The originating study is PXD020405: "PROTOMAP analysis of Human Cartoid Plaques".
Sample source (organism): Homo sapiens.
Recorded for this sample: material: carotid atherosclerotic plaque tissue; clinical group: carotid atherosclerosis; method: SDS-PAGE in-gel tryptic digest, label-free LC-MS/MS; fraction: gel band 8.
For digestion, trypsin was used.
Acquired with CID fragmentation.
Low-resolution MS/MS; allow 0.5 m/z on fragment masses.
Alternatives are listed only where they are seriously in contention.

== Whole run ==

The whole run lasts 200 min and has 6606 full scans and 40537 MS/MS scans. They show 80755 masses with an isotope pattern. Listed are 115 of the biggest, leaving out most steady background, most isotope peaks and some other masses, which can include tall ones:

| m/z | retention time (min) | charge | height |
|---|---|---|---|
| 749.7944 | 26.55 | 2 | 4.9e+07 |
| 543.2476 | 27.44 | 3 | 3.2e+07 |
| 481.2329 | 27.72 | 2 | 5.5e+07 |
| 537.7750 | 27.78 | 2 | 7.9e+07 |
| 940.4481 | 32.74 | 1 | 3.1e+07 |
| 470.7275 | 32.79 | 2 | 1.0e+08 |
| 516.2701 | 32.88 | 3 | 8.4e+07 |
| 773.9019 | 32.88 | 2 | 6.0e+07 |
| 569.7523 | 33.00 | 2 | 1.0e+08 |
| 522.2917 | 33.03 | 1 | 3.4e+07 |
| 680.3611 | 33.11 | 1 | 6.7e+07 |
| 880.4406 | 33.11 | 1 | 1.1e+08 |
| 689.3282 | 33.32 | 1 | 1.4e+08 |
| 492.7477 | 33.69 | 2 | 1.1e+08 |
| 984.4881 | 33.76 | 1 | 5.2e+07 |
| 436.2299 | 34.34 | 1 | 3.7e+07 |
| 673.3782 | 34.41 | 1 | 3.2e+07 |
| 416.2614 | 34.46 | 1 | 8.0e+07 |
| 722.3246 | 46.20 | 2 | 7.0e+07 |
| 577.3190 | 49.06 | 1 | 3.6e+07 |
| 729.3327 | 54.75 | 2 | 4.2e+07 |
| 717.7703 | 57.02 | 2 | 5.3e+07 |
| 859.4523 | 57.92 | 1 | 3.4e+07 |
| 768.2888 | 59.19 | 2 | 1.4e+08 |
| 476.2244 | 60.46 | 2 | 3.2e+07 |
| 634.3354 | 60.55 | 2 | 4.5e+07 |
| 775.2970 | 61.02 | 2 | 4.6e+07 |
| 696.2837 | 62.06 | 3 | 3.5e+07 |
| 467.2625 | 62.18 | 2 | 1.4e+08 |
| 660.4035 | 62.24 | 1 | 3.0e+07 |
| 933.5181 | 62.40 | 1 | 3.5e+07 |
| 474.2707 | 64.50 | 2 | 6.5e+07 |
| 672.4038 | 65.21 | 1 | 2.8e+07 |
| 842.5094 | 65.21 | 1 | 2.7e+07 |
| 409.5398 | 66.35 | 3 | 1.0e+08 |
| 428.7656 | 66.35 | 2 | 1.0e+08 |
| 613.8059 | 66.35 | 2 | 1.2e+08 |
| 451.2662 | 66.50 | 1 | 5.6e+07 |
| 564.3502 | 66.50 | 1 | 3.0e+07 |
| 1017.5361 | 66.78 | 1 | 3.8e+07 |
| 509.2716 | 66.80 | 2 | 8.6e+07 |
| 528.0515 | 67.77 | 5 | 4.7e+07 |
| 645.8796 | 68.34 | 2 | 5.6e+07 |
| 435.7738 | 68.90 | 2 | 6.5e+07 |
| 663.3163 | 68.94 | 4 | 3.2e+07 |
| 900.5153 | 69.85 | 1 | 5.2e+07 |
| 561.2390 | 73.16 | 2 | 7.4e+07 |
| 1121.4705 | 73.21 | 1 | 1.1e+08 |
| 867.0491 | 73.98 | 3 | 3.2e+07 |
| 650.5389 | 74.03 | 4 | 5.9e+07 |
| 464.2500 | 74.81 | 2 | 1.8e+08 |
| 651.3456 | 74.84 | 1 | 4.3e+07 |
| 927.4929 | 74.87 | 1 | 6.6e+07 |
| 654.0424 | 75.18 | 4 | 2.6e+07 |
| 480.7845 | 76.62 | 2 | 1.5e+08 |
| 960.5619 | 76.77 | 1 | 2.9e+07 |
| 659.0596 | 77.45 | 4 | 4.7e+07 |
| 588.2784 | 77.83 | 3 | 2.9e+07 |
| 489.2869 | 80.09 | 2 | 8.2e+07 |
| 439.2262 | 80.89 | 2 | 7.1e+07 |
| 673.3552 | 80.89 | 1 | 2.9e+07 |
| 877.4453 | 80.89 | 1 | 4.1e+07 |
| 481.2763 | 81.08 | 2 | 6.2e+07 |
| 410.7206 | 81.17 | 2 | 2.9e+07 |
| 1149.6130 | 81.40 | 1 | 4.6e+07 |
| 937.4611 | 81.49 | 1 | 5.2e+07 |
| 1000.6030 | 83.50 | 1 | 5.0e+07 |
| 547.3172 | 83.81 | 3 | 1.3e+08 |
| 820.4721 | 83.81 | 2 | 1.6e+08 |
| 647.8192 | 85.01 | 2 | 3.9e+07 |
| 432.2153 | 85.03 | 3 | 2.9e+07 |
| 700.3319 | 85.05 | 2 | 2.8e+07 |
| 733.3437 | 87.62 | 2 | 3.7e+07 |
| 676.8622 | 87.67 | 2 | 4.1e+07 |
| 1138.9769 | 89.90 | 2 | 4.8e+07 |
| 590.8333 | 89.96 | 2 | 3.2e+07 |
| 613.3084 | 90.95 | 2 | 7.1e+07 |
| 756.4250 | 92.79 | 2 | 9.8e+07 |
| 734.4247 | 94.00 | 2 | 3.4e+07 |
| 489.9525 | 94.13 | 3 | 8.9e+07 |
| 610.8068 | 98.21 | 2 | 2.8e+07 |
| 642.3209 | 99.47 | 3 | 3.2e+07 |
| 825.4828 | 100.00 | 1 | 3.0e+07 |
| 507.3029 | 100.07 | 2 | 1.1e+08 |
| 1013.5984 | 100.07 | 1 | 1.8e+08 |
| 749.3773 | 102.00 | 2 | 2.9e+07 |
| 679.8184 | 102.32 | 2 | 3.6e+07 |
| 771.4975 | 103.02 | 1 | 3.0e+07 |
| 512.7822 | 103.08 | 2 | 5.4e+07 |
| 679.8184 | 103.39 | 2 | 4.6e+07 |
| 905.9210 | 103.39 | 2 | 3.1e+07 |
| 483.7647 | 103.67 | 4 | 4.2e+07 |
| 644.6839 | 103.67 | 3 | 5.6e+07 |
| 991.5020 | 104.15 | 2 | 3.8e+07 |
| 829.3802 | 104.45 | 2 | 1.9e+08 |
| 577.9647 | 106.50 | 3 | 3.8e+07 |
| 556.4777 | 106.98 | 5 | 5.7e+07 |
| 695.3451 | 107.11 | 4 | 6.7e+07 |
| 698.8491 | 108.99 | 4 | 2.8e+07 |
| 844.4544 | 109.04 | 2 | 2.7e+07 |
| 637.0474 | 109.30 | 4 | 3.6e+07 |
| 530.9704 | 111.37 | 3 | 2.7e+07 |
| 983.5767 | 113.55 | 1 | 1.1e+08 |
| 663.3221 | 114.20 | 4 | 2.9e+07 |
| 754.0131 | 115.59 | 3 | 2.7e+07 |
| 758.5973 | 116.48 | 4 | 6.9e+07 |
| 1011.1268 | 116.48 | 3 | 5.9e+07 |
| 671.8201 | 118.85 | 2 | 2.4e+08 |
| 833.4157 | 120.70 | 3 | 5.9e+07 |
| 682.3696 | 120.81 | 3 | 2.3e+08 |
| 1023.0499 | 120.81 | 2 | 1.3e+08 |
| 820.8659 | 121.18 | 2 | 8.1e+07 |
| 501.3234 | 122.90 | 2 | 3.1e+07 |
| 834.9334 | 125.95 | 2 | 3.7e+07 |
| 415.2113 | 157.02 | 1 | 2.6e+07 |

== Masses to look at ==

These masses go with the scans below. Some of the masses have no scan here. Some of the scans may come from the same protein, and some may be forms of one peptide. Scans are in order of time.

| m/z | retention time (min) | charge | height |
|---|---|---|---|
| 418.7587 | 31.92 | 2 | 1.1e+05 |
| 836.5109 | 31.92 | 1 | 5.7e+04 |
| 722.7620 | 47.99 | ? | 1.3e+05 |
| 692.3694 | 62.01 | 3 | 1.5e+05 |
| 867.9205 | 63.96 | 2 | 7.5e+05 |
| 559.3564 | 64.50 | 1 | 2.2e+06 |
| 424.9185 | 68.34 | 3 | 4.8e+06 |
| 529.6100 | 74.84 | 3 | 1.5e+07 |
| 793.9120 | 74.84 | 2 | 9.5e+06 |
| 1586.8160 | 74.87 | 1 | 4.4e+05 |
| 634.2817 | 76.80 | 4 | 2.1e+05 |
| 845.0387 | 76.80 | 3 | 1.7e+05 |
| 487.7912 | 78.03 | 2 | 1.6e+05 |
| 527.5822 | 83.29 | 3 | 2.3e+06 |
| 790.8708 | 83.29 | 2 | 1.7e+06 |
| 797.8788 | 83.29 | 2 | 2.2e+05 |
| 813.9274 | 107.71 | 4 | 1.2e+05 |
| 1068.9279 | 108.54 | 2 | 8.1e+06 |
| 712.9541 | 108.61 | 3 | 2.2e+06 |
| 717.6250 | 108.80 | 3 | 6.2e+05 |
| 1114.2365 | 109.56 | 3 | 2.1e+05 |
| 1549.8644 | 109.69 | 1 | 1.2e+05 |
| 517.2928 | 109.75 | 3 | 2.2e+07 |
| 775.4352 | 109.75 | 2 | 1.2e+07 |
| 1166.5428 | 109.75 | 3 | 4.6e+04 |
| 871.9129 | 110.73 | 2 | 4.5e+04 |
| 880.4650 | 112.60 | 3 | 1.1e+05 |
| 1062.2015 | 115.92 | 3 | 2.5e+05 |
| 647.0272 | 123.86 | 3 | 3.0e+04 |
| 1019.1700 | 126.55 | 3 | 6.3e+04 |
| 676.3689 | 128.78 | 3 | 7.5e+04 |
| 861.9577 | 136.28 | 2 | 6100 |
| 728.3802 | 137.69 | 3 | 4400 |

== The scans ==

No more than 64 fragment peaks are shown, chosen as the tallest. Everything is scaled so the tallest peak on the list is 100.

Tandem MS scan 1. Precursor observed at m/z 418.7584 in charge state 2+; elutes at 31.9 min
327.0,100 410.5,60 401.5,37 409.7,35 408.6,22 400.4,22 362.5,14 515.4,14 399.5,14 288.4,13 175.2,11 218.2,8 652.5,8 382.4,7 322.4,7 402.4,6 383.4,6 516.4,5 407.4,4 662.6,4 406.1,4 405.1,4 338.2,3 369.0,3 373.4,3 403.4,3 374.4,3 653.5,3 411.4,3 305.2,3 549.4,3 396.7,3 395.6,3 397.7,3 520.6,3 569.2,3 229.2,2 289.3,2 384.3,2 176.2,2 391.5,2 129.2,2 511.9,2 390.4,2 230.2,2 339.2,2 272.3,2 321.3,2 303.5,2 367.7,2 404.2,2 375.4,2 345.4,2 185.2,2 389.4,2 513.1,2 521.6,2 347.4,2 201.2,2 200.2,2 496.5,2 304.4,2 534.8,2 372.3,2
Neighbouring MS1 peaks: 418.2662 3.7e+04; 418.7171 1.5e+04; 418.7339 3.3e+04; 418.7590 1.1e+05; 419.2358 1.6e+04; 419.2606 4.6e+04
Best match: LAHNILR [0.95]
Source protein: Prolargin (PRELP, P51888)
Assignments: 175.2 (y1), 288.4 (y2), 322.4 (b3), 327.0 (y5^2+), 362.5 (y6^2+), 401.5 (y3), 402.4 (y3 isotope), 409.7 (prec-18^2+), 515.4 (y4), 516.4 (y4 isotope), 549.4 (b5), 652.5 (y5), 653.5 (y5 isotope), 662.6 (b6)

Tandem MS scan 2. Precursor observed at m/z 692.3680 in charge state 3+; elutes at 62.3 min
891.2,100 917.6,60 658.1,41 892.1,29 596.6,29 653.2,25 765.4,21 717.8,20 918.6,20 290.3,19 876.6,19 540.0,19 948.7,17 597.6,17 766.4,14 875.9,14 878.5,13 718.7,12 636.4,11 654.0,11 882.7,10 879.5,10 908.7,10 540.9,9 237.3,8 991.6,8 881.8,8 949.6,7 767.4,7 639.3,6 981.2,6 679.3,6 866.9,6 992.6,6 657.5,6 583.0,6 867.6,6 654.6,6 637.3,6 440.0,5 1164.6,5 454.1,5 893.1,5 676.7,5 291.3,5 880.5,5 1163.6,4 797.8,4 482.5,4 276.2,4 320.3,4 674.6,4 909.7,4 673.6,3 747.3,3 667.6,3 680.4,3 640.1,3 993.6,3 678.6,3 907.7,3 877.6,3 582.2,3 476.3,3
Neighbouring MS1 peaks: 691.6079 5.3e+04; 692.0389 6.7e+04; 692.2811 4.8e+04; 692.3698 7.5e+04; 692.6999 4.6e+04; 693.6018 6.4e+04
Best match: unidentified

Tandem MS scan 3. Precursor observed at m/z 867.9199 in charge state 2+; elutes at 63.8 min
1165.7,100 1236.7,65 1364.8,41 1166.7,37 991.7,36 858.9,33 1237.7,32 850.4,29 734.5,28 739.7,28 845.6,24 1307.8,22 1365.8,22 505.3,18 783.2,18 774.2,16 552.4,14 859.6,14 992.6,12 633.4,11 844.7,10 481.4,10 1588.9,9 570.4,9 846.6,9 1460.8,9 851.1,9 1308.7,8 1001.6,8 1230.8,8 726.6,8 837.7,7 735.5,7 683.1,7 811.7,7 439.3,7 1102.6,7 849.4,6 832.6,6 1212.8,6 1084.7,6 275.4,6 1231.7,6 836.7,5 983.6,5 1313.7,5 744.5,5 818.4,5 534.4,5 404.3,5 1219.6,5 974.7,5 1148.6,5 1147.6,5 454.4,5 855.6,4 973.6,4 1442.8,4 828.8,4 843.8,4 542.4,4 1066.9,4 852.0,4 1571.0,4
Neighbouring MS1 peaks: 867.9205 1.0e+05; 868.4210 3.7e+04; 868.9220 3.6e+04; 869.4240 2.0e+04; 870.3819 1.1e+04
Best match: LGSLGAAC[+71.0371]EQTQTEGAK [0.90]
Source protein: Complement component C8 alpha chain (C8A, P07357)
Assignments: 275.4 (y3), 404.3 (y4), 481.4 (b6-18), 505.3 (y5), 542.4 (a7), 552.4 (b7-18), 570.4 (b7), 633.4 (y6), 683.1 (y13^2+), 726.6 (b8-18), 734.5 (y7), 735.5 (y7 isotope), 739.7 (y14^2+), 744.5 (b8), 774.2 (y15-18^2+), 783.2 (y15^2+), 811.7 (y16^2+), 845.6 (y8-17 or a9), 855.6 (b9-18), 858.9 (prec-18^2+), 974.7 (y9-17), 983.6 (b10-18), 991.7 (y9), 992.6 (y9 isotope), 1001.6 (b10), 1084.7 (b11-18), 1102.6 (b11), 1147.6 (y10-18), 1148.6 (y10-17), 1165.7 (y10), 1166.7 (y10 isotope), 1212.8 (b12-18), 1219.6 (y11-17), 1230.8 (b12), 1231.7 (b12 isotope), 1236.7 (y11), 1237.7 (y11 isotope), 1307.8 (y12), 1308.7 (y12 isotope), 1313.7 (b13-18), 1364.8 (y13), 1365.8 (y13 isotope), 1442.8 (b14-18), 1460.8 (b14), 1588.9 (b16)

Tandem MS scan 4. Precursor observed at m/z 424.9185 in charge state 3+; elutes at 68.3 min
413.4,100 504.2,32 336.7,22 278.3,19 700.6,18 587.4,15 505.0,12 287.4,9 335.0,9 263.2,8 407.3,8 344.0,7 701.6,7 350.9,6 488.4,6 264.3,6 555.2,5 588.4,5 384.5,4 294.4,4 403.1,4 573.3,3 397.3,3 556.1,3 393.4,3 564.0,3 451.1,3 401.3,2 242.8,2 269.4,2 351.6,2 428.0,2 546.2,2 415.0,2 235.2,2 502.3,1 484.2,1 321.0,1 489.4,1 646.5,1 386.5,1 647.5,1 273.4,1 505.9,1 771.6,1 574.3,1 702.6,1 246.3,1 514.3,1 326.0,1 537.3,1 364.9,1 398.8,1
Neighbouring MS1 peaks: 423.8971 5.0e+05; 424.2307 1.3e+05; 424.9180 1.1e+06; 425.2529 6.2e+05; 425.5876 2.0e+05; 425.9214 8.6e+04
Best match: QETLTKAQILK [0.60]
Source protein: Prenylcysteine oxidase 1 (PCYOX1, Q9UHG3), if the peptide is right
Assignments: 278.3 (b5-18^2+ or y5-17^2+), 350.9 (y6^2+), 401.3 (y7^2+), 451.1 (b8^2+), 573.3 (b5), 574.3 (b5 isotope), 700.6 (y6)

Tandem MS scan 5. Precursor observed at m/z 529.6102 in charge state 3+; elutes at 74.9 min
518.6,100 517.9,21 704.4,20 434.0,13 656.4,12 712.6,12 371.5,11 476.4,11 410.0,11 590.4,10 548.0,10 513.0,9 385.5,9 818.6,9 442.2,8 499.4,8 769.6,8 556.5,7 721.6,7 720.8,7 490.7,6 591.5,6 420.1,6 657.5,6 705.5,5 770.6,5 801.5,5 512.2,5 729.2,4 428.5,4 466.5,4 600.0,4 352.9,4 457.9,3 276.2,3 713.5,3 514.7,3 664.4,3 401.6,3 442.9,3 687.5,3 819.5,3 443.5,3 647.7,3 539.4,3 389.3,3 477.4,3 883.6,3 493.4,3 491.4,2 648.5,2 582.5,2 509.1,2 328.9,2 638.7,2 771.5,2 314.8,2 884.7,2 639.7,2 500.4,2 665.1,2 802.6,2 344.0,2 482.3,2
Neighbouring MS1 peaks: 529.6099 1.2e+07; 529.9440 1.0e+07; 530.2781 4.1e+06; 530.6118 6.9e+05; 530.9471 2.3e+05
Best match: LEHLYLNNNSIEK [0.99]
Source protein: Prolargin (PRELP, P51888)
Assignments: 276.2 (y2), 352.9 (y6^2+), 385.5 (b6^2+), 389.3 (y3), 410.0 (y7^2+), 442.2 (b7^2+), 466.5 (y8^2+), 476.4 (y4), 477.4 (y4 isotope), 493.4 (b4), 499.4 (b8^2+), 548.0 (y9^2+), 556.5 (b9^2+), 590.4 (y5), 600.0 (b10^2+), 656.4 (b5 or b11^2+), 704.4 (y6), 705.5 (y6 isotope), 769.6 (b6), 818.6 (y7), 819.5 (y7 isotope), 883.6 (b7), 884.7 (b7 isotope)

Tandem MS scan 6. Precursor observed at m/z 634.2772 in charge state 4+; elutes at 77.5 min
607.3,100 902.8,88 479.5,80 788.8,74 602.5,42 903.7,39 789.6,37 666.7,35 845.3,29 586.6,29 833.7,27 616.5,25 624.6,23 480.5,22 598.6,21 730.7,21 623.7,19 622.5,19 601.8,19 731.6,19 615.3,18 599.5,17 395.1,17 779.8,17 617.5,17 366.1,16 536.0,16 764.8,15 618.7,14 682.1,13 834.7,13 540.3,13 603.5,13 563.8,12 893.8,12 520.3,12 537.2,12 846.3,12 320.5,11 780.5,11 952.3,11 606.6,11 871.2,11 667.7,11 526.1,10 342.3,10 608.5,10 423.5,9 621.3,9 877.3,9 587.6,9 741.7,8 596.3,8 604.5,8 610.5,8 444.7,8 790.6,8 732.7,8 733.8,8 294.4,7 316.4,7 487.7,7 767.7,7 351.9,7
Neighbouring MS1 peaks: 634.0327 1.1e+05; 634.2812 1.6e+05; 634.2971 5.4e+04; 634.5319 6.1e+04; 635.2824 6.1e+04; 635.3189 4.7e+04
Best match: RGEQC[+57.0215]VDIDEC[+57.0215]TIPPYC[+57.0215]HQ[+0.9840]R [0.45]; alternatively RGEQ[+0.9840]C[+57.0215]VDIDEC[+57.0215]TIPPYC[+57.0215]HQR [0.25]; alternatively R[+0.9840]GEQC[+57.0215]VDIDEC[+57.0215]TIPPYC[+57.0215]HQR [0.20]
The site of the modification is ambiguous.
Source protein: EGF-containing fibulin-like extracellular matrix protein 1 (EFEMP1, Q12805)
Assignments, taking the likeliest candidate: 316.4 (b5^2+), 423.5 (b7^2+), 479.5 (b8^2+ or y7^2+), 601.8 (b10^2+), 666.7 (y10^2+), 788.8 (y12^2+ or b13^2+), 845.3 (b7 or y13^2+), 902.8 (y14^2+)

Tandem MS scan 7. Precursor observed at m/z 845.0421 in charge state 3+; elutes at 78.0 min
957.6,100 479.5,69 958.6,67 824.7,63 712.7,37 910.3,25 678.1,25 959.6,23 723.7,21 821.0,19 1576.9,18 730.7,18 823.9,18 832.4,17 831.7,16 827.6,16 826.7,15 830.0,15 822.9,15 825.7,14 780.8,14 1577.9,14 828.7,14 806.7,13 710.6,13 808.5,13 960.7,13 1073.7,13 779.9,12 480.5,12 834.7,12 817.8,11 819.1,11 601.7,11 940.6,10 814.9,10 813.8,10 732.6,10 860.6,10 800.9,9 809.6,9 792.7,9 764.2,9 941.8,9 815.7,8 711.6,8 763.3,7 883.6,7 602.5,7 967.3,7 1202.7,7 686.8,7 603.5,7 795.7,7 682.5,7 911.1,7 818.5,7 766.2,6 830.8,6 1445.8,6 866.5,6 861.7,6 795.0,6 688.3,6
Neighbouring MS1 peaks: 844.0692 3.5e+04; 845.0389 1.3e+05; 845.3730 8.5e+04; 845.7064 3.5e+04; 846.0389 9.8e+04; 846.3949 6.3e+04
Best match: RGEQC[+57.0215]VDIDEC[+57.0215]TIPPYC[+57.0215]HQR [0.90]
Source protein: EGF-containing fibulin-like extracellular matrix protein 1 (EFEMP1, Q12805)
Assignments: 479.5 (y7^2+), 723.7 (b12-18^2+), 732.6 (b12^2+), 827.6 (b7-18), 860.6 (y6), 861.7 (y6 isotope), 940.6 (b8-18 or y7-17), 957.6 (y7), 1073.7 (b9), 1202.7 (b10), 1445.8 (b12-18), 1576.9 (b13), 1577.9 (b13 isotope)

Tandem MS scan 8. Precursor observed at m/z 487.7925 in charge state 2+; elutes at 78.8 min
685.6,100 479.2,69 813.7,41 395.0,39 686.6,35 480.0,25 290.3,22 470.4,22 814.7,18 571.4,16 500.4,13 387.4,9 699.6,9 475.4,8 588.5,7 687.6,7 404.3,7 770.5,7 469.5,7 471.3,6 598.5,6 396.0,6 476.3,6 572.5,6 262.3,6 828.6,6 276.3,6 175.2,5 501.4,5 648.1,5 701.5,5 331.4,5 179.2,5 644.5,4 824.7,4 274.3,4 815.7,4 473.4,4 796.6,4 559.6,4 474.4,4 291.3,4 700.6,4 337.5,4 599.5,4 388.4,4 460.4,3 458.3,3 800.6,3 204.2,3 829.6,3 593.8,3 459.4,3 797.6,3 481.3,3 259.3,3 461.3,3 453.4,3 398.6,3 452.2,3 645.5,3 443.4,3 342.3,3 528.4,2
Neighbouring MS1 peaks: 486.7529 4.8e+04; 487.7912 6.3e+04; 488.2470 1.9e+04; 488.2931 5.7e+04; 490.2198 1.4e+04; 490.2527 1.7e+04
Best match: SVTVLSGRR [0.95]
Source protein: EMILIN-1 (EMILIN1, Q9Y6C2)
Assignments: 175.2 (y1), 331.4 (y2), 387.4 (b4), 395.0 (y7^2+), 458.3 (y4-17), 475.4 (y4), 479.2 (prec-18^2+), 500.4 (b5), 501.4 (b5 isotope), 571.4 (y5-17), 572.5 (y5-17 isotope), 588.5 (y5), 644.5 (b7), 770.5 (y7-18), 800.6 (b8)

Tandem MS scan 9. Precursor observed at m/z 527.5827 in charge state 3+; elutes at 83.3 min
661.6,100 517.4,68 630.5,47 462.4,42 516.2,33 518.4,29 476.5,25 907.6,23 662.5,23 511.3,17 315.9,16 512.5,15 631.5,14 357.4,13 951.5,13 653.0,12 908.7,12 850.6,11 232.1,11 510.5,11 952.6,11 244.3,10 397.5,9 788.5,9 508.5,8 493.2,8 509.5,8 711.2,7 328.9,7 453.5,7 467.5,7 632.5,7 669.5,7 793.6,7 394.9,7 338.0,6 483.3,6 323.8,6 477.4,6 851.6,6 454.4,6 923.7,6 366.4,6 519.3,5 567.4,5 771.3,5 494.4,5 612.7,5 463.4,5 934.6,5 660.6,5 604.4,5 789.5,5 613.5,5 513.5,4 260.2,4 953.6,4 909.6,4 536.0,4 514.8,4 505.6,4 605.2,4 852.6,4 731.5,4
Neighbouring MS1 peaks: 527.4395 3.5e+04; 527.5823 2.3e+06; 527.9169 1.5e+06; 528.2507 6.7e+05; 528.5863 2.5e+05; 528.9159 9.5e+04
Best match: C[+57.0215]VNHYGGYLC[+57.0215]LPK [0.99]
Source protein: EGF-containing fibulin-like extracellular matrix protein 1 (EFEMP1, Q12805)
Assignments: 244.3 (y2), 260.2 (b2), 315.9 (y5^2+), 357.4 (y3), 366.4 (b6^2+), 394.9 (b7^2+), 397.5 (y6^2+), 476.5 (b8^2+), 511.3 (b4), 517.4 (y4), 518.4 (y4 isotope), 536.0 (y9^2+), 630.5 (y5), 631.5 (y5 isotope), 661.6 (y11^2+), 669.5 (b11^2+), 731.5 (b6), 788.5 (b7), 789.5 (b7 isotope), 793.6 (y6), 850.6 (y7), 851.6 (y7 isotope), 907.6 (y8), 908.7 (y8 isotope), 951.5 (b8)

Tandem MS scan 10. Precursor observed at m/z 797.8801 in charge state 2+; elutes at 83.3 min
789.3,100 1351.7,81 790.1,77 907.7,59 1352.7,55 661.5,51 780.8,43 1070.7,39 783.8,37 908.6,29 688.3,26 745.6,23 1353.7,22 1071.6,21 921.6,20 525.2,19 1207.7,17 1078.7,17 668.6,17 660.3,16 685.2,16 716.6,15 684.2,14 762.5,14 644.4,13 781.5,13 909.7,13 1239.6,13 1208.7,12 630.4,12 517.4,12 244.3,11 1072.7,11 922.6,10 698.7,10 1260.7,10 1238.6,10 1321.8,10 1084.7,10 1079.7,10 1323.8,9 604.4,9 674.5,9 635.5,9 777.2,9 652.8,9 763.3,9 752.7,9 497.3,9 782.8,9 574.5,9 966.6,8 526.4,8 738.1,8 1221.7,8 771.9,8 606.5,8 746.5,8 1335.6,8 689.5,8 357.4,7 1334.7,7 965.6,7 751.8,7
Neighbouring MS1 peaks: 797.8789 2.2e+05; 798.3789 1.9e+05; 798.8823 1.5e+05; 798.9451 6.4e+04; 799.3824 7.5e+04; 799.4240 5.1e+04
Compared with scan 9, this peptide measures about 14.02 Da heavier. Shared peaks include scan 9's y2, y3, y4, y5, y8 and y11^2+. Shifted by that mass: that scan's b4 to 525.2, b8 to 965.6.
Best match: C[+71.0371]VNHYGGYLC[+57.0215]LPK [0.65]
Source protein: EGF-containing fibulin-like extracellular matrix protein 1 (EFEMP1, Q12805), if the peptide is right
Assignments: 244.3 (y2), 357.4 (y3), 497.3 (a4), 517.4 (y4), 525.2 (b4), 526.4 (b4 isotope), 604.4 (y10^2+), 630.4 (y5), 660.3 (a5), 661.5 (y11^2+), 688.3 (b5), 689.5 (b5 isotope), 789.3 (prec-18^2+), 907.7 (y8), 908.6 (y8 isotope), 965.6 (b8), 1070.7 (y9), 1071.6 (y9 isotope), 1078.7 (b9), 1079.7 (b9 isotope), 1207.7 (y10), 1208.7 (y10 isotope), 1221.7 (b10-17), 1238.6 (b10), 1321.8 (y11), 1334.7 (b11-17), 1351.7 (b11), 1352.7 (b11 isotope)

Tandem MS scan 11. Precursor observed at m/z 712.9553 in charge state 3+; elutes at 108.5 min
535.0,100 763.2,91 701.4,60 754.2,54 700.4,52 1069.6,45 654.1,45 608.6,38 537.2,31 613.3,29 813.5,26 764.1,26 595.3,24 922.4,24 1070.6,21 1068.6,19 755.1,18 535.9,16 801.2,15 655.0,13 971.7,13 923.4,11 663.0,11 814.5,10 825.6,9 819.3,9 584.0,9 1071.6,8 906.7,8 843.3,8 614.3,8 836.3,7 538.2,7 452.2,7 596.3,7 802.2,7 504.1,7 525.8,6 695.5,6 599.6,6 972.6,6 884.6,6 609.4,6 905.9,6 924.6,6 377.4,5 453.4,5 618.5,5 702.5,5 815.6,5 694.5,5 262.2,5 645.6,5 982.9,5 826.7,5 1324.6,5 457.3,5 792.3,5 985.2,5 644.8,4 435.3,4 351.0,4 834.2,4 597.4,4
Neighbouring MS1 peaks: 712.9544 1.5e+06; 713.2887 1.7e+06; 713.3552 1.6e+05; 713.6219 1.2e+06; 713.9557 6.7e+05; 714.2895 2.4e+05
Best match: EC[+57.0215]YC[+57.0215]PPDFPSALYC[+57.0215]DSR [0.99]
Source protein: Prolargin (PRELP, P51888)
Assignments: 377.4 (y3), 435.3 (b3-18), 535.0 (y9^2+), 537.2 (y4), 538.2 (y4 isotope), 584.0 (b9^2+), 595.3 (b4-18), 596.3 (b4-18 isotope), 608.6 (y10^2+), 613.3 (b4), 614.3 (b4 isotope), 618.5 (b10-18^2+), 654.1 (b11-18^2+), 663.0 (b11^2+), 700.4 (y5), 763.2 (y13^2+), 801.2 (b13^2+), 813.5 (y6), 814.5 (y6 isotope), 884.6 (y7), 922.4 (b7), 923.4 (b7 isotope), 971.7 (y8), 972.6 (y8 isotope), 1068.6 (y9), 1069.6 (b8), 1070.6 (b8 isotope), 1324.6 (b11)

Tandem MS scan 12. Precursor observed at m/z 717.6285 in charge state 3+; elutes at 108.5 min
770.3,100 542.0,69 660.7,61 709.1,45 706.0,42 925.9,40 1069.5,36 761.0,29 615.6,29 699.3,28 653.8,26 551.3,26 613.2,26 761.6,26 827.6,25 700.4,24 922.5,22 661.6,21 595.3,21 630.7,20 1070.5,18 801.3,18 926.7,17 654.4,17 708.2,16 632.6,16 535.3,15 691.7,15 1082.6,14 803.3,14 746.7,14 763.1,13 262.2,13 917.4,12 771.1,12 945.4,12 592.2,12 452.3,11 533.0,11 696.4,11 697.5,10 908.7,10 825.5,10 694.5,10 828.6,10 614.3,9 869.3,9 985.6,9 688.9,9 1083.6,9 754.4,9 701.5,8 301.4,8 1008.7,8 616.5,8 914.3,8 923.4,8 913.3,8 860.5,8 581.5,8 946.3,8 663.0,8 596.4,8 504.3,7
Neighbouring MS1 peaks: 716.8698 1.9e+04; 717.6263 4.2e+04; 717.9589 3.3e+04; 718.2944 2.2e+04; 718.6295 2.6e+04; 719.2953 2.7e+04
Best match: EC[+57.0215]YC[+57.0215]PPDFPSALYC[+71.0371]DSR [0.40]
Source protein: Prolargin (PRELP, P51888), if the peptide is right
Assignments: 262.2 (y2), 535.3 (b8^2+), 542.0 (y9^2+), 551.3 (y4), 595.3 (b4-18), 596.4 (b4-18 isotope), 613.2 (b4), 614.3 (b4 isotope), 615.6 (y10^2+), 663.0 (b11^2+), 696.4 (y5-18), 770.3 (y13^2+), 827.6 (y6), 828.6 (y6 isotope), 922.5 (b7), 923.4 (b7 isotope), 985.6 (y8), 1069.5 (b8), 1070.5 (b8 isotope), 1082.6 (y9), 1083.6 (y9 isotope)

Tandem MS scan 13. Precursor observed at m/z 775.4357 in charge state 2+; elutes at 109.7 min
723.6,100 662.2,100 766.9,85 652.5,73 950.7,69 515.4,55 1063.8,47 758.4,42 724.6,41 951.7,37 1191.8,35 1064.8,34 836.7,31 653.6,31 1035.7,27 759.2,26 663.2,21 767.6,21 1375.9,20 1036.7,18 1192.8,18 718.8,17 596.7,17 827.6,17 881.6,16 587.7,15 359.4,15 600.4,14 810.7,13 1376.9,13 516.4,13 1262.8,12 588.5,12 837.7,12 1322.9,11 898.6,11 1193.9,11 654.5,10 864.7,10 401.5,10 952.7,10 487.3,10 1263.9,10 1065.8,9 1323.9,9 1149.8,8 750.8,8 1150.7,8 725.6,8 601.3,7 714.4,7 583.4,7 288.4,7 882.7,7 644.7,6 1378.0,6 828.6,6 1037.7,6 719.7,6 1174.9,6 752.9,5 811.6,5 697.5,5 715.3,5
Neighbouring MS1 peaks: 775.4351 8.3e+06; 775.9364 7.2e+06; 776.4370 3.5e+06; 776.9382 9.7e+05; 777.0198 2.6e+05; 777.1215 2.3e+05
Relative to scan 1, the neutral mass is about 713.35 Da heavier. Recurring here: that scan's y2, y3, y4 and y5. Shifted by that mass, divided by the ion's charge: scan 1's b3 to 1035.7 (b9 here), b5 to 1262.8 (b11 here), b6 to 1375.9 (b12 here), y6^2+ to 718.8 (y12^2+ here).
Best match: NLMQLNLAHNILR [0.99]
Source protein: Prolargin (PRELP, P51888)
Assignments: 288.4 (y2), 359.4 (b3), 401.5 (y3), 487.3 (b4), 515.4 (y4), 516.4 (y4 isotope), 583.4 (b5-17), 596.7 (y10^2+), 600.4 (b5), 601.3 (b5 isotope), 652.5 (y5), 653.6 (y5 isotope), 662.2 (y11^2+), 697.5 (b6-17), 714.4 (b6), 718.8 (y12^2+), 723.6 (y6), 724.6 (y6 isotope), 766.9 (prec-18^2+), 827.6 (b7), 828.6 (b7 isotope), 836.7 (y7), 837.7 (y7 isotope), 881.6 (b8-17), 882.7 (b8-17 isotope), 898.6 (b8), 950.7 (y8), 951.7 (y8 isotope), 1035.7 (b9), 1036.7 (b9 isotope), 1063.8 (y9), 1064.8 (y9 isotope), 1149.8 (b10), 1174.9 (y10-17), 1191.8 (y10), 1192.8 (y10 isotope), 1262.8 (b11), 1263.9 (b11 isotope), 1322.9 (y11), 1323.9 (y11 isotope), 1375.9 (b12), 1376.9 (b12 isotope)

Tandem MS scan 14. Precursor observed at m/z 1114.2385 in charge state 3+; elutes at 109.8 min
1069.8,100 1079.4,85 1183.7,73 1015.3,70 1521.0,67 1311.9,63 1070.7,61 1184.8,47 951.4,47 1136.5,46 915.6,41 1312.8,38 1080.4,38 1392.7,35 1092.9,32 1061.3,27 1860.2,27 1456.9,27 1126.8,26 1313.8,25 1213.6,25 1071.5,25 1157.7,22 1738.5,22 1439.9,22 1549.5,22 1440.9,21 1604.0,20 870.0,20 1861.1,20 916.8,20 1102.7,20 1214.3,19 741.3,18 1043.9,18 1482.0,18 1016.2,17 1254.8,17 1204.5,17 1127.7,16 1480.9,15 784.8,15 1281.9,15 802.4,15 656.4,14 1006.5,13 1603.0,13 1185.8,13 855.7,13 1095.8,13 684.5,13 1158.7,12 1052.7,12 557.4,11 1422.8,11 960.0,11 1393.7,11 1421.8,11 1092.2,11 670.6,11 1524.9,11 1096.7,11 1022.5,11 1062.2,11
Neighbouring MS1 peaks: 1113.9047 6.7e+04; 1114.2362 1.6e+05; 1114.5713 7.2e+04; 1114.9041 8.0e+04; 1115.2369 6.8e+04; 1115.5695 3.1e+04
Best match: RKELEQ[+0.9840]VC[+57.0215]NPIISGLYQGAGGPGPGGFGAQGPK [0.45]; alternatively RKELEQVC[+57.0215]N[+0.9840]PIISGLYQGAGGPGPGGFGAQGPK [0.40]
The site of the modification is ambiguous.
Source protein: Heat shock 70 kDa protein 1A (HSPA1A, P0DMV8)
Assignments, taking the likeliest candidate: 557.4 (y6), 656.4 (b5 or y16^2+), 802.4 (y18^2+), 915.6 (y10), 916.8 (y10 isotope), 951.4 (b16^2+), 1043.9 (y23^2+), 1052.7 (y12-17), 1069.8 (y12), 1070.7 (y12 isotope), 1092.2 (y24^2+), 1126.8 (y13), 1127.7 (y13 isotope), 1136.5 (b21^2+), 1183.7 (y14), 1184.8 (y14 isotope), 1254.8 (y15), 1281.9 (b25-18^2+), 1311.9 (y16), 1312.8 (y16 isotope), 1392.7 (b27^2+), 1439.9 (y17), 1440.9 (y17 isotope), 1456.9 (b29^2+), 1482.0 (b12), 1521.0 (b30^2+), 1549.5 (b31^2+), 1603.0 (y18), 1860.2 (y21), 1861.1 (y21 isotope)

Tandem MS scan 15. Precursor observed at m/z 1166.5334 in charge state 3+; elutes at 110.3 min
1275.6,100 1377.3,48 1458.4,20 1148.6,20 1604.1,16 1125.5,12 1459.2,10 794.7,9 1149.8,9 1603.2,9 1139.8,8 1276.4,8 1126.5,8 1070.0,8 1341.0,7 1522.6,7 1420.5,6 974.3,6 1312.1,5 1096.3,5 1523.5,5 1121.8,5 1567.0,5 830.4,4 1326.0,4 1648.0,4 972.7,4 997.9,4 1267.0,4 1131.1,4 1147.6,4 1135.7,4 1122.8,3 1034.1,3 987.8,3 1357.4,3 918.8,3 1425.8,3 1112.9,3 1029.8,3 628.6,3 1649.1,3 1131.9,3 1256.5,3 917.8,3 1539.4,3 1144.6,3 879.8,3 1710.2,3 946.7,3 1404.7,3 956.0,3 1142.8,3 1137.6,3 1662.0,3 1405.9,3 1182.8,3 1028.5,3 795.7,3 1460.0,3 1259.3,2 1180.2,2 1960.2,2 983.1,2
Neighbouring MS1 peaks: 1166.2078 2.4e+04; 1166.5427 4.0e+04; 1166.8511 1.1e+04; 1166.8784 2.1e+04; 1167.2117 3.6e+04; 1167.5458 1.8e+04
Best match: unassigned

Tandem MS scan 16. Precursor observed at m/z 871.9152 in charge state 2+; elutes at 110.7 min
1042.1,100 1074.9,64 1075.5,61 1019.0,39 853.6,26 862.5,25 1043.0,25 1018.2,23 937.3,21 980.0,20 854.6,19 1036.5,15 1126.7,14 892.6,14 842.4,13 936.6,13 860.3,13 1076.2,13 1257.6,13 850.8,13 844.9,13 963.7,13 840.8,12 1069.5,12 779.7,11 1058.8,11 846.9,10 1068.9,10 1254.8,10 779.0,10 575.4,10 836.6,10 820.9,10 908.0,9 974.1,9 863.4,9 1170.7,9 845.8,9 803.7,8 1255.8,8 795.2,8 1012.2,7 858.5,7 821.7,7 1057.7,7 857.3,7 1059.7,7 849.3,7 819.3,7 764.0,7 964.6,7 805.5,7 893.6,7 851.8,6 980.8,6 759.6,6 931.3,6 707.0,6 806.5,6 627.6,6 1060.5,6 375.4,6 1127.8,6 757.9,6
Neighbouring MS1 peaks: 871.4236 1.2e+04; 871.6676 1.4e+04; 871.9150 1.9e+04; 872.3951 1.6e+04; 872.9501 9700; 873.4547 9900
Best match: N[+0.9840]IFLQYASTEVDGER [0.20]; alternatively NIFLQ[+0.9840]YASTEVDGER [0.05]
The site of the modification is ambiguous.
Source protein: Electrogenic aspartate/glutamate antiporter SLC25A12, mitochondrial (SLC25A12, O75746), if the peptide is right
Assignments, taking the likeliest candidate: 575.4 (y5), 805.5 (y7), 892.6 (y8), 893.6 (y8 isotope), 963.7 (y9), 964.6 (y9 isotope), 1126.7 (y10), 1127.8 (y10 isotope), 1254.8 (y11), 1255.8 (y11 isotope)

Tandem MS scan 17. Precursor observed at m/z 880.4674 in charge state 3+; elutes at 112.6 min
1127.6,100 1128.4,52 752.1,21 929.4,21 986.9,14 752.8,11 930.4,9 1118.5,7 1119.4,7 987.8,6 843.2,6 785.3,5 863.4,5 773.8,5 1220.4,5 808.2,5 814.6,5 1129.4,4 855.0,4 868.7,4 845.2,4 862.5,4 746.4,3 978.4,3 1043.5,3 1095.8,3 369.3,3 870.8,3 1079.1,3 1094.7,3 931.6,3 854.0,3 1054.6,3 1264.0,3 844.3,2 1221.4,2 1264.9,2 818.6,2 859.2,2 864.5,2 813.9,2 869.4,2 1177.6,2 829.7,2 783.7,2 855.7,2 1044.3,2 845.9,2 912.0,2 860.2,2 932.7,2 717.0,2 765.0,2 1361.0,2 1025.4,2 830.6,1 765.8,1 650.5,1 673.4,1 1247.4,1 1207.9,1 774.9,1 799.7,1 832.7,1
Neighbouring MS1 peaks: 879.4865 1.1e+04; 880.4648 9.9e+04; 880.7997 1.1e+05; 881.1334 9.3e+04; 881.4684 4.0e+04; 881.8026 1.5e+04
Best match: ISSVPAIN[+0.9840]NRLEHLYLNNNSIEK [0.55]; alternatively ISSVPAINN[+0.9840]RLEHLYLNNNSIEK [0.30]
The site of the modification is ambiguous.
Source protein: Prolargin (PRELP, P51888)
Assignments, taking the likeliest candidate: 369.3 (b4-18), 752.1 (y19^3+), 818.6 (y7), 855.0 (b15^2+), 929.4 (y15^2+), 986.9 (y16^2+), 1094.7 (y9), 1127.6 (y19^2+), 1220.4 (y21^2+)

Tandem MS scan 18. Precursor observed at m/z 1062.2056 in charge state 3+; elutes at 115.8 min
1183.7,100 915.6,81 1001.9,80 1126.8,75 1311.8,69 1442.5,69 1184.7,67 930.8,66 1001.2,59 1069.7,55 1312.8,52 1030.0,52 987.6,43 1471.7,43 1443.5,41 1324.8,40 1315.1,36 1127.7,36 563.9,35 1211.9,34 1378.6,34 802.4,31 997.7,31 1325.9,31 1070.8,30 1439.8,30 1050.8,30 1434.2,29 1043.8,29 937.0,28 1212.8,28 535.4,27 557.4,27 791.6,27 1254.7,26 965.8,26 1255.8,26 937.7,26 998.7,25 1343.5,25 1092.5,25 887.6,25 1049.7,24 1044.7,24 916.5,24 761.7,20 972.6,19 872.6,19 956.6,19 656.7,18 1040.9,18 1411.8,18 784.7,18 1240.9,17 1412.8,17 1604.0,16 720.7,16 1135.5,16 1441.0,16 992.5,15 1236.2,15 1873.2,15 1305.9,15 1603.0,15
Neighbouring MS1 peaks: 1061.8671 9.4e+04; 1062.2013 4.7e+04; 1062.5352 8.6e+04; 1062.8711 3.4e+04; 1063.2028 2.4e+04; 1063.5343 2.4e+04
Best match: KELEQVC[+57.0215]NPIISGLYQ[+0.9840]GAGGPGPGGFGAQGPK [0.60]; alternatively KELEQVC[+57.0215]NPIISGLYQGAGGPGPGGFGAQGPK via the M+1 peak [0.10]
Deamidation and a 13C precursor both add about 1 Da.
Source protein: Heat shock 70 kDa protein 1A (HSPA1A, P0DMV8), if the peptide is right
Assignments, taking the likeliest candidate: 535.4 (y12^2+), 557.4 (y6), 563.9 (y13^2+), 656.7 (y16^2+), 791.6 (b14^2+), 802.4 (y18^2+), 887.6 (b7 or y20^2+), 915.6 (y10), 916.5 (y10 isotope), 937.7 (b16^2+), 972.6 (y11), 987.6 (y22^2+), 1001.9 (b18^2+), 1030.0 (b19^2+), 1049.7 (b20-18^2+), 1069.7 (y12), 1070.8 (y12 isotope), 1092.5 (y24^2+), 1126.8 (y13), 1127.7 (y13 isotope), 1135.5 (b22^2+), 1183.7 (y14), 1184.7 (y14 isotope), 1211.9 (b10), 1254.7 (y15), 1255.8 (y15 isotope), 1305.9 (b26-18^2+), 1311.8 (y16), 1312.8 (y16 isotope), 1315.1 (b26^2+), 1324.8 (b11), 1325.9 (b11 isotope), 1343.5 (y28^2+ or b27^2+), 1378.6 (b28^2+), 1411.8 (b12), 1412.8 (b12 isotope), 1471.7 (b30^2+), 1604.0 (y18)

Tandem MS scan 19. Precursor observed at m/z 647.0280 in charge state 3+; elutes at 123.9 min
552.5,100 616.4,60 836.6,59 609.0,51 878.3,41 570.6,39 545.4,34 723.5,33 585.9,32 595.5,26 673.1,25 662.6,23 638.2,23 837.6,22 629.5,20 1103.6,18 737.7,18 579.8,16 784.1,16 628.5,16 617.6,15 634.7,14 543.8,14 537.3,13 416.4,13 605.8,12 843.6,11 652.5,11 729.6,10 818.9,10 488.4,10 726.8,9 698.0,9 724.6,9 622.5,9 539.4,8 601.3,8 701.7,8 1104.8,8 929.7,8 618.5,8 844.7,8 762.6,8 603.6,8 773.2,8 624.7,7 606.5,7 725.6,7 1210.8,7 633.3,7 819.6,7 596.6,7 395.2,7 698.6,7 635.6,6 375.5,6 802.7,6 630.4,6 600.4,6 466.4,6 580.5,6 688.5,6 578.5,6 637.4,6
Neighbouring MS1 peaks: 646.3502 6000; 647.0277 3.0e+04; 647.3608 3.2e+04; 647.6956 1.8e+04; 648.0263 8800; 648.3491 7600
Best match: IAPLAEGALPYNLAELQR [0.99]
Source protein: Electrogenic aspartate/glutamate antiporter SLC25A12, mitochondrial (SLC25A12, O75746)
Assignments: 416.4 (y3), 466.4 (b5), 545.4 (y4), 552.5 (y9^2+), 595.5 (b6), 596.6 (b6 isotope), 605.8 (b12^2+), 609.0 (y10^2+), 616.4 (y5), 652.5 (b7), 662.6 (b13^2+), 673.1 (y12^2+), 698.0 (b14^2+), 723.5 (b8), 724.6 (b8 isotope), 729.6 (y6), 737.7 (y13^2+), 762.6 (b15^2+), 773.2 (y14^2+), 836.6 (b9), 837.6 (b9 isotope), 843.6 (y7), 844.7 (y7 isotope), 878.3 (y16^2+), 1103.6 (y9), 1104.8 (y9 isotope), 1210.8 (b12)

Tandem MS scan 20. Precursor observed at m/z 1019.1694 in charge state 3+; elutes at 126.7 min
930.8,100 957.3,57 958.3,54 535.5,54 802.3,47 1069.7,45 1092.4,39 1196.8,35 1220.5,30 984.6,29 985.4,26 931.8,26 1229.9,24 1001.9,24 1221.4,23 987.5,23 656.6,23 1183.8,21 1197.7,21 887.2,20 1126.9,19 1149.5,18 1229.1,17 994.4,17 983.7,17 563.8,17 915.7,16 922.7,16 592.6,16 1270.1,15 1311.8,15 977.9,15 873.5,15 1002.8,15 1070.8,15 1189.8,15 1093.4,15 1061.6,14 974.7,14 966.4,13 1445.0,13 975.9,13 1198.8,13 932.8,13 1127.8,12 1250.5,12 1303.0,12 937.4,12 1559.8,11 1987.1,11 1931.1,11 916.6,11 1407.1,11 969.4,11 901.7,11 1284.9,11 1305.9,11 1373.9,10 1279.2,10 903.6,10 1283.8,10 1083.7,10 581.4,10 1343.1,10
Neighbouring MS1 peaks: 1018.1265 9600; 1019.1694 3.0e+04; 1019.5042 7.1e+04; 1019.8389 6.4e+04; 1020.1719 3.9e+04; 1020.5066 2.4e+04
Best match: ELEQVC[+57.0215]NPIISGLYQGAGGPGPGGFGAQGPK [0.90]
Source protein: Heat shock 70 kDa protein 1A (HSPA1A, P0DMV8)
Assignments: 535.5 (y12^2+), 581.4 (b5-18), 592.6 (y14^2+), 656.6 (y16^2+), 802.3 (y18^2+), 873.5 (b7), 887.2 (y20^2+), 901.7 (b16^2+), 915.7 (y10), 916.6 (y10 isotope), 930.8 (y21^2+), 937.4 (b17^2+), 987.5 (y22^2+), 994.4 (b19^2+), 1069.7 (y12), 1070.8 (y12 isotope), 1083.7 (b9), 1092.4 (y24^2+), 1126.9 (y13), 1127.8 (y13 isotope), 1149.5 (y25^2+), 1183.8 (y14), 1196.8 (b10), 1197.7 (b10 isotope), 1220.5 (y26-18^2+), 1229.1 (y26^2+), 1250.5 (b25^2+), 1283.8 (b11), 1311.8 (y16), 1343.1 (y28^2+), 1407.1 (b29^2+ or y29^2+), 1987.1 (b19)

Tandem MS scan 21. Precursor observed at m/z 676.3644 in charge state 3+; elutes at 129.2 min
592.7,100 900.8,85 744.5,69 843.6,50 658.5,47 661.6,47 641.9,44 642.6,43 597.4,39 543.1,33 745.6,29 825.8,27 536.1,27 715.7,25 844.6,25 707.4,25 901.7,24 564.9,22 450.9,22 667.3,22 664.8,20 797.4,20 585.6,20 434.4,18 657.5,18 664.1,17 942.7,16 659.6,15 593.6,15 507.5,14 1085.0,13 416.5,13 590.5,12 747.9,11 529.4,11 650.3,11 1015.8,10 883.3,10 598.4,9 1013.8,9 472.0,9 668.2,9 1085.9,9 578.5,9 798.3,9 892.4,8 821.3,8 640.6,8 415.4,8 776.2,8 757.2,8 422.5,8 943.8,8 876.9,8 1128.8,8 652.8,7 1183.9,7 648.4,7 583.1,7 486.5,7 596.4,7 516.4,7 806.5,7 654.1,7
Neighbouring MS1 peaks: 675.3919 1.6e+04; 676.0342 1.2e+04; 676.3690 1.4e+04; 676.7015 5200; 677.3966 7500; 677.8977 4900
Best match: IISSDR[+0.9840]DLLAVVFYGTEK [0.80]
Source protein: X-ray repair cross-complementing protein 6 (XRCC6, P12956), if the peptide is right
Assignments: 422.5 (y7^2+), 434.4 (y4), 472.0 (y8^2+), 507.5 (y9^2+), 516.4 (b5), 597.4 (y5), 598.4 (y5 isotope), 642.6 (b12^2+), 744.5 (y6), 745.6 (y6 isotope), 843.6 (y7), 844.6 (y7 isotope), 876.9 (b16^2+), 900.8 (y16^2+), 942.7 (y8), 943.8 (y8 isotope), 1013.8 (y9)

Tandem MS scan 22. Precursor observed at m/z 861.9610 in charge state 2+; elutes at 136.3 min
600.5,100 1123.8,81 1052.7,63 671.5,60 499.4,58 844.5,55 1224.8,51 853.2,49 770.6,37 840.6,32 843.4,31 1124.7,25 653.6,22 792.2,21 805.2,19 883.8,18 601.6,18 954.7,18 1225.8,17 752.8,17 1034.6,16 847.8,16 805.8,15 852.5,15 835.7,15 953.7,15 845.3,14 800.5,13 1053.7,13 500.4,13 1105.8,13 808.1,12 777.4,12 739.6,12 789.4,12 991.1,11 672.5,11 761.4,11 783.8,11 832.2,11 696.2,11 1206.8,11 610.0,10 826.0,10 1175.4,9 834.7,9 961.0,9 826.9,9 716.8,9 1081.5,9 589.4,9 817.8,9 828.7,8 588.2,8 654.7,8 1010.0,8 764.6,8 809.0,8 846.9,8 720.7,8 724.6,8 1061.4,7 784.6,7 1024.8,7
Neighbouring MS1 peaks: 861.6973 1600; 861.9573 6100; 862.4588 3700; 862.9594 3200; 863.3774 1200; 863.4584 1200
Best match: SDFYDIVLVATPLNR [0.90]
Source protein: Prenylcysteine oxidase 1 (PCYOX1, Q9UHG3)
Assignments: 499.4 (y4), 500.4 (y4 isotope), 600.5 (y5), 601.6 (y5 isotope), 671.5 (y6), 672.5 (y6 isotope), 770.6 (y7), 840.6 (b7), 853.2 (prec-18^2+), 883.8 (y8), 953.7 (b8), 1024.8 (a9), 1034.6 (b9-18), 1052.7 (b9), 1053.7 (b9 isotope), 1105.8 (b10-18), 1123.8 (b10), 1124.7 (b10 isotope), 1206.8 (b11-18), 1224.8 (b11), 1225.8 (b11 isotope)

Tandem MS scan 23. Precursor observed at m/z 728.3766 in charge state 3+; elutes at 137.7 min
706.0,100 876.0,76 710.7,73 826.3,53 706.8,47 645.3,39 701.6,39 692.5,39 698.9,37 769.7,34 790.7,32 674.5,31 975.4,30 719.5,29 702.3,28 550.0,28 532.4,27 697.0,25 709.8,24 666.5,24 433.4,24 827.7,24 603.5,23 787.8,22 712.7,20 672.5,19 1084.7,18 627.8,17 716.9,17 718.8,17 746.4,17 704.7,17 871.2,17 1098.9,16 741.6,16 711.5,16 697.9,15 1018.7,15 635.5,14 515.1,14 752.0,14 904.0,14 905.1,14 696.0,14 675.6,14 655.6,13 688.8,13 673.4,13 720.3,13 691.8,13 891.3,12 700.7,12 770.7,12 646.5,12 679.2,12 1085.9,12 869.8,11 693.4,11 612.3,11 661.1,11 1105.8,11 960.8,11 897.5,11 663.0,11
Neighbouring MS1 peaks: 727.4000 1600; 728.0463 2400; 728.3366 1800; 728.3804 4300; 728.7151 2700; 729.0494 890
Best match: VSQMAQ[+0.9840]YFEPLTLAAVGAASK [0.50]; alternatively VSQ[+0.9840]MAQYFEPLTLAAVGAASK [0.25]
The site of the modification is ambiguous.
Source protein: Talin-1 (TLN1, Q9Y490), if the peptide is right
Assignments, taking the likeliest candidate: 433.4 (y5), 532.4 (y6), 550.0 (y12^2+), 603.5 (y7), 674.5 (y8), 675.6 (y8 isotope), 698.9 (b12^2+), 769.7 (y15^2+), 826.3 (b15^2+), 869.8 (y17^2+), 876.0 (b16^2+), 975.4 (b19^2+), 1098.9 (y12)

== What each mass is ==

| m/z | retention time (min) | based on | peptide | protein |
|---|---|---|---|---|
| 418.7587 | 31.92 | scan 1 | LAHNILR | PRELP |
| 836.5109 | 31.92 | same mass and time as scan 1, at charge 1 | LAHNILR | PRELP |
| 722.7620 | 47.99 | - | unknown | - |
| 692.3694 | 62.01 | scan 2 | unknown | - |
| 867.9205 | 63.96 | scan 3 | LGSLGAAC[+71.0371]EQTQTEGAK | C8A |
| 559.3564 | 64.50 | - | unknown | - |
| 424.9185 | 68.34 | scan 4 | QETLTKAQILK (uncertain) | PCYOX1, if the peptide is right |
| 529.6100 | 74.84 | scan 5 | LEHLYLNNNSIEK | PRELP |
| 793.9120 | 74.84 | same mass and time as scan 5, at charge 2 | LEHLYLNNNSIEK | PRELP |
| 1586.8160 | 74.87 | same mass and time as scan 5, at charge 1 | LEHLYLNNNSIEK | PRELP |
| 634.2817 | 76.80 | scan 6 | RGEQC[+57.0215]VDIDEC[+57.0215]TIPPYC[+57.0215]HQ[+0.9840]R (site uncertain) | EFEMP1 |
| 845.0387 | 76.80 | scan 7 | RGEQC[+57.0215]VDIDEC[+57.0215]TIPPYC[+57.0215]HQR | EFEMP1 |
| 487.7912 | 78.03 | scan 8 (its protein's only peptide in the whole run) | SVTVLSGRR | EMILIN1 (rests on one peptide) |
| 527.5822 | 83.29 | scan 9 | C[+57.0215]VNHYGGYLC[+57.0215]LPK | EFEMP1 |
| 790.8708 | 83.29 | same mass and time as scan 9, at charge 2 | C[+57.0215]VNHYGGYLC[+57.0215]LPK | EFEMP1 |
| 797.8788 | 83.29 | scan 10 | C[+71.0371]VNHYGGYLC[+57.0215]LPK (uncertain) | EFEMP1, if the peptide is right |
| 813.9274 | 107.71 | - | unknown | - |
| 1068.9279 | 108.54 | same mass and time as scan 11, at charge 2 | EC[+57.0215]YC[+57.0215]PPDFPSALYC[+57.0215]DSR | PRELP |
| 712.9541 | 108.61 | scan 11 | EC[+57.0215]YC[+57.0215]PPDFPSALYC[+57.0215]DSR | PRELP |
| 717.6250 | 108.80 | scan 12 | EC[+57.0215]YC[+57.0215]PPDFPSALYC[+71.0371]DSR (only a guess) | PRELP, if the peptide is right |
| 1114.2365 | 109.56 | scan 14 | RKELEQ[+0.9840]VC[+57.0215]NPIISGLYQGAGGPGPGGFGAQGPK (site uncertain) | HSPA1A |
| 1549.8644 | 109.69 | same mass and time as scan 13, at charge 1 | NLMQLNLAHNILR | PRELP |
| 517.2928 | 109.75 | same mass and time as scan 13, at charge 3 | NLMQLNLAHNILR | PRELP |
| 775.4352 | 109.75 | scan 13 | NLMQLNLAHNILR | PRELP |
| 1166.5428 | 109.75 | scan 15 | unknown | - |
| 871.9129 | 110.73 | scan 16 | N[+0.9840]IFLQYASTEVDGER (only a guess) | SLC25A12, if the peptide is right |
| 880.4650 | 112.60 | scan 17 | ISSVPAIN[+0.9840]NRLEHLYLNNNSIEK (site uncertain) | PRELP |
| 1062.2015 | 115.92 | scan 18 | KELEQVC[+57.0215]NPIISGLYQ[+0.9840]GAGGPGPGGFGAQGPK (uncertain) | HSPA1A, if the peptide is right |
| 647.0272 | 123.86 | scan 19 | IAPLAEGALPYNLAELQR | SLC25A12 |
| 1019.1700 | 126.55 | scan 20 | ELEQVC[+57.0215]NPIISGLYQGAGGPGPGGFGAQGPK | HSPA1A |
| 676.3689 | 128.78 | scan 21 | IISSDR[+0.9840]DLLAVVFYGTEK (uncertain) | XRCC6, if the peptide is right |
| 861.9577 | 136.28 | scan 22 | SDFYDIVLVATPLNR | PCYOX1 |
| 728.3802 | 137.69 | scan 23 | VSQMAQ[+0.9840]YFEPLTLAAVGAASK (only a guess) | TLN1, if the peptide is right |

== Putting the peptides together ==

- Scans 1, 5, 11, 13 and 17: 5 peptides of Prolargin (PRELP, P51888). These scans cover residues 76-92, 222-234 and 303-325 of its 382 residues. Scan 12 may belong here too.
- Scans 6, 7 and 9: 2 peptides of EGF-containing fibulin-like extracellular matrix protein 1 (EFEMP1, Q12805). These scans cover residues 61-73 and 208-227 of its 493 residues. Scan 10 may belong here too.
- Scans 14 and 20: 2 peptides of Heat shock 70 kDa protein 1A (HSPA1A, P0DMV8). These scans cover residues 596-628 of its 641 residues. Scan 18 may belong here too.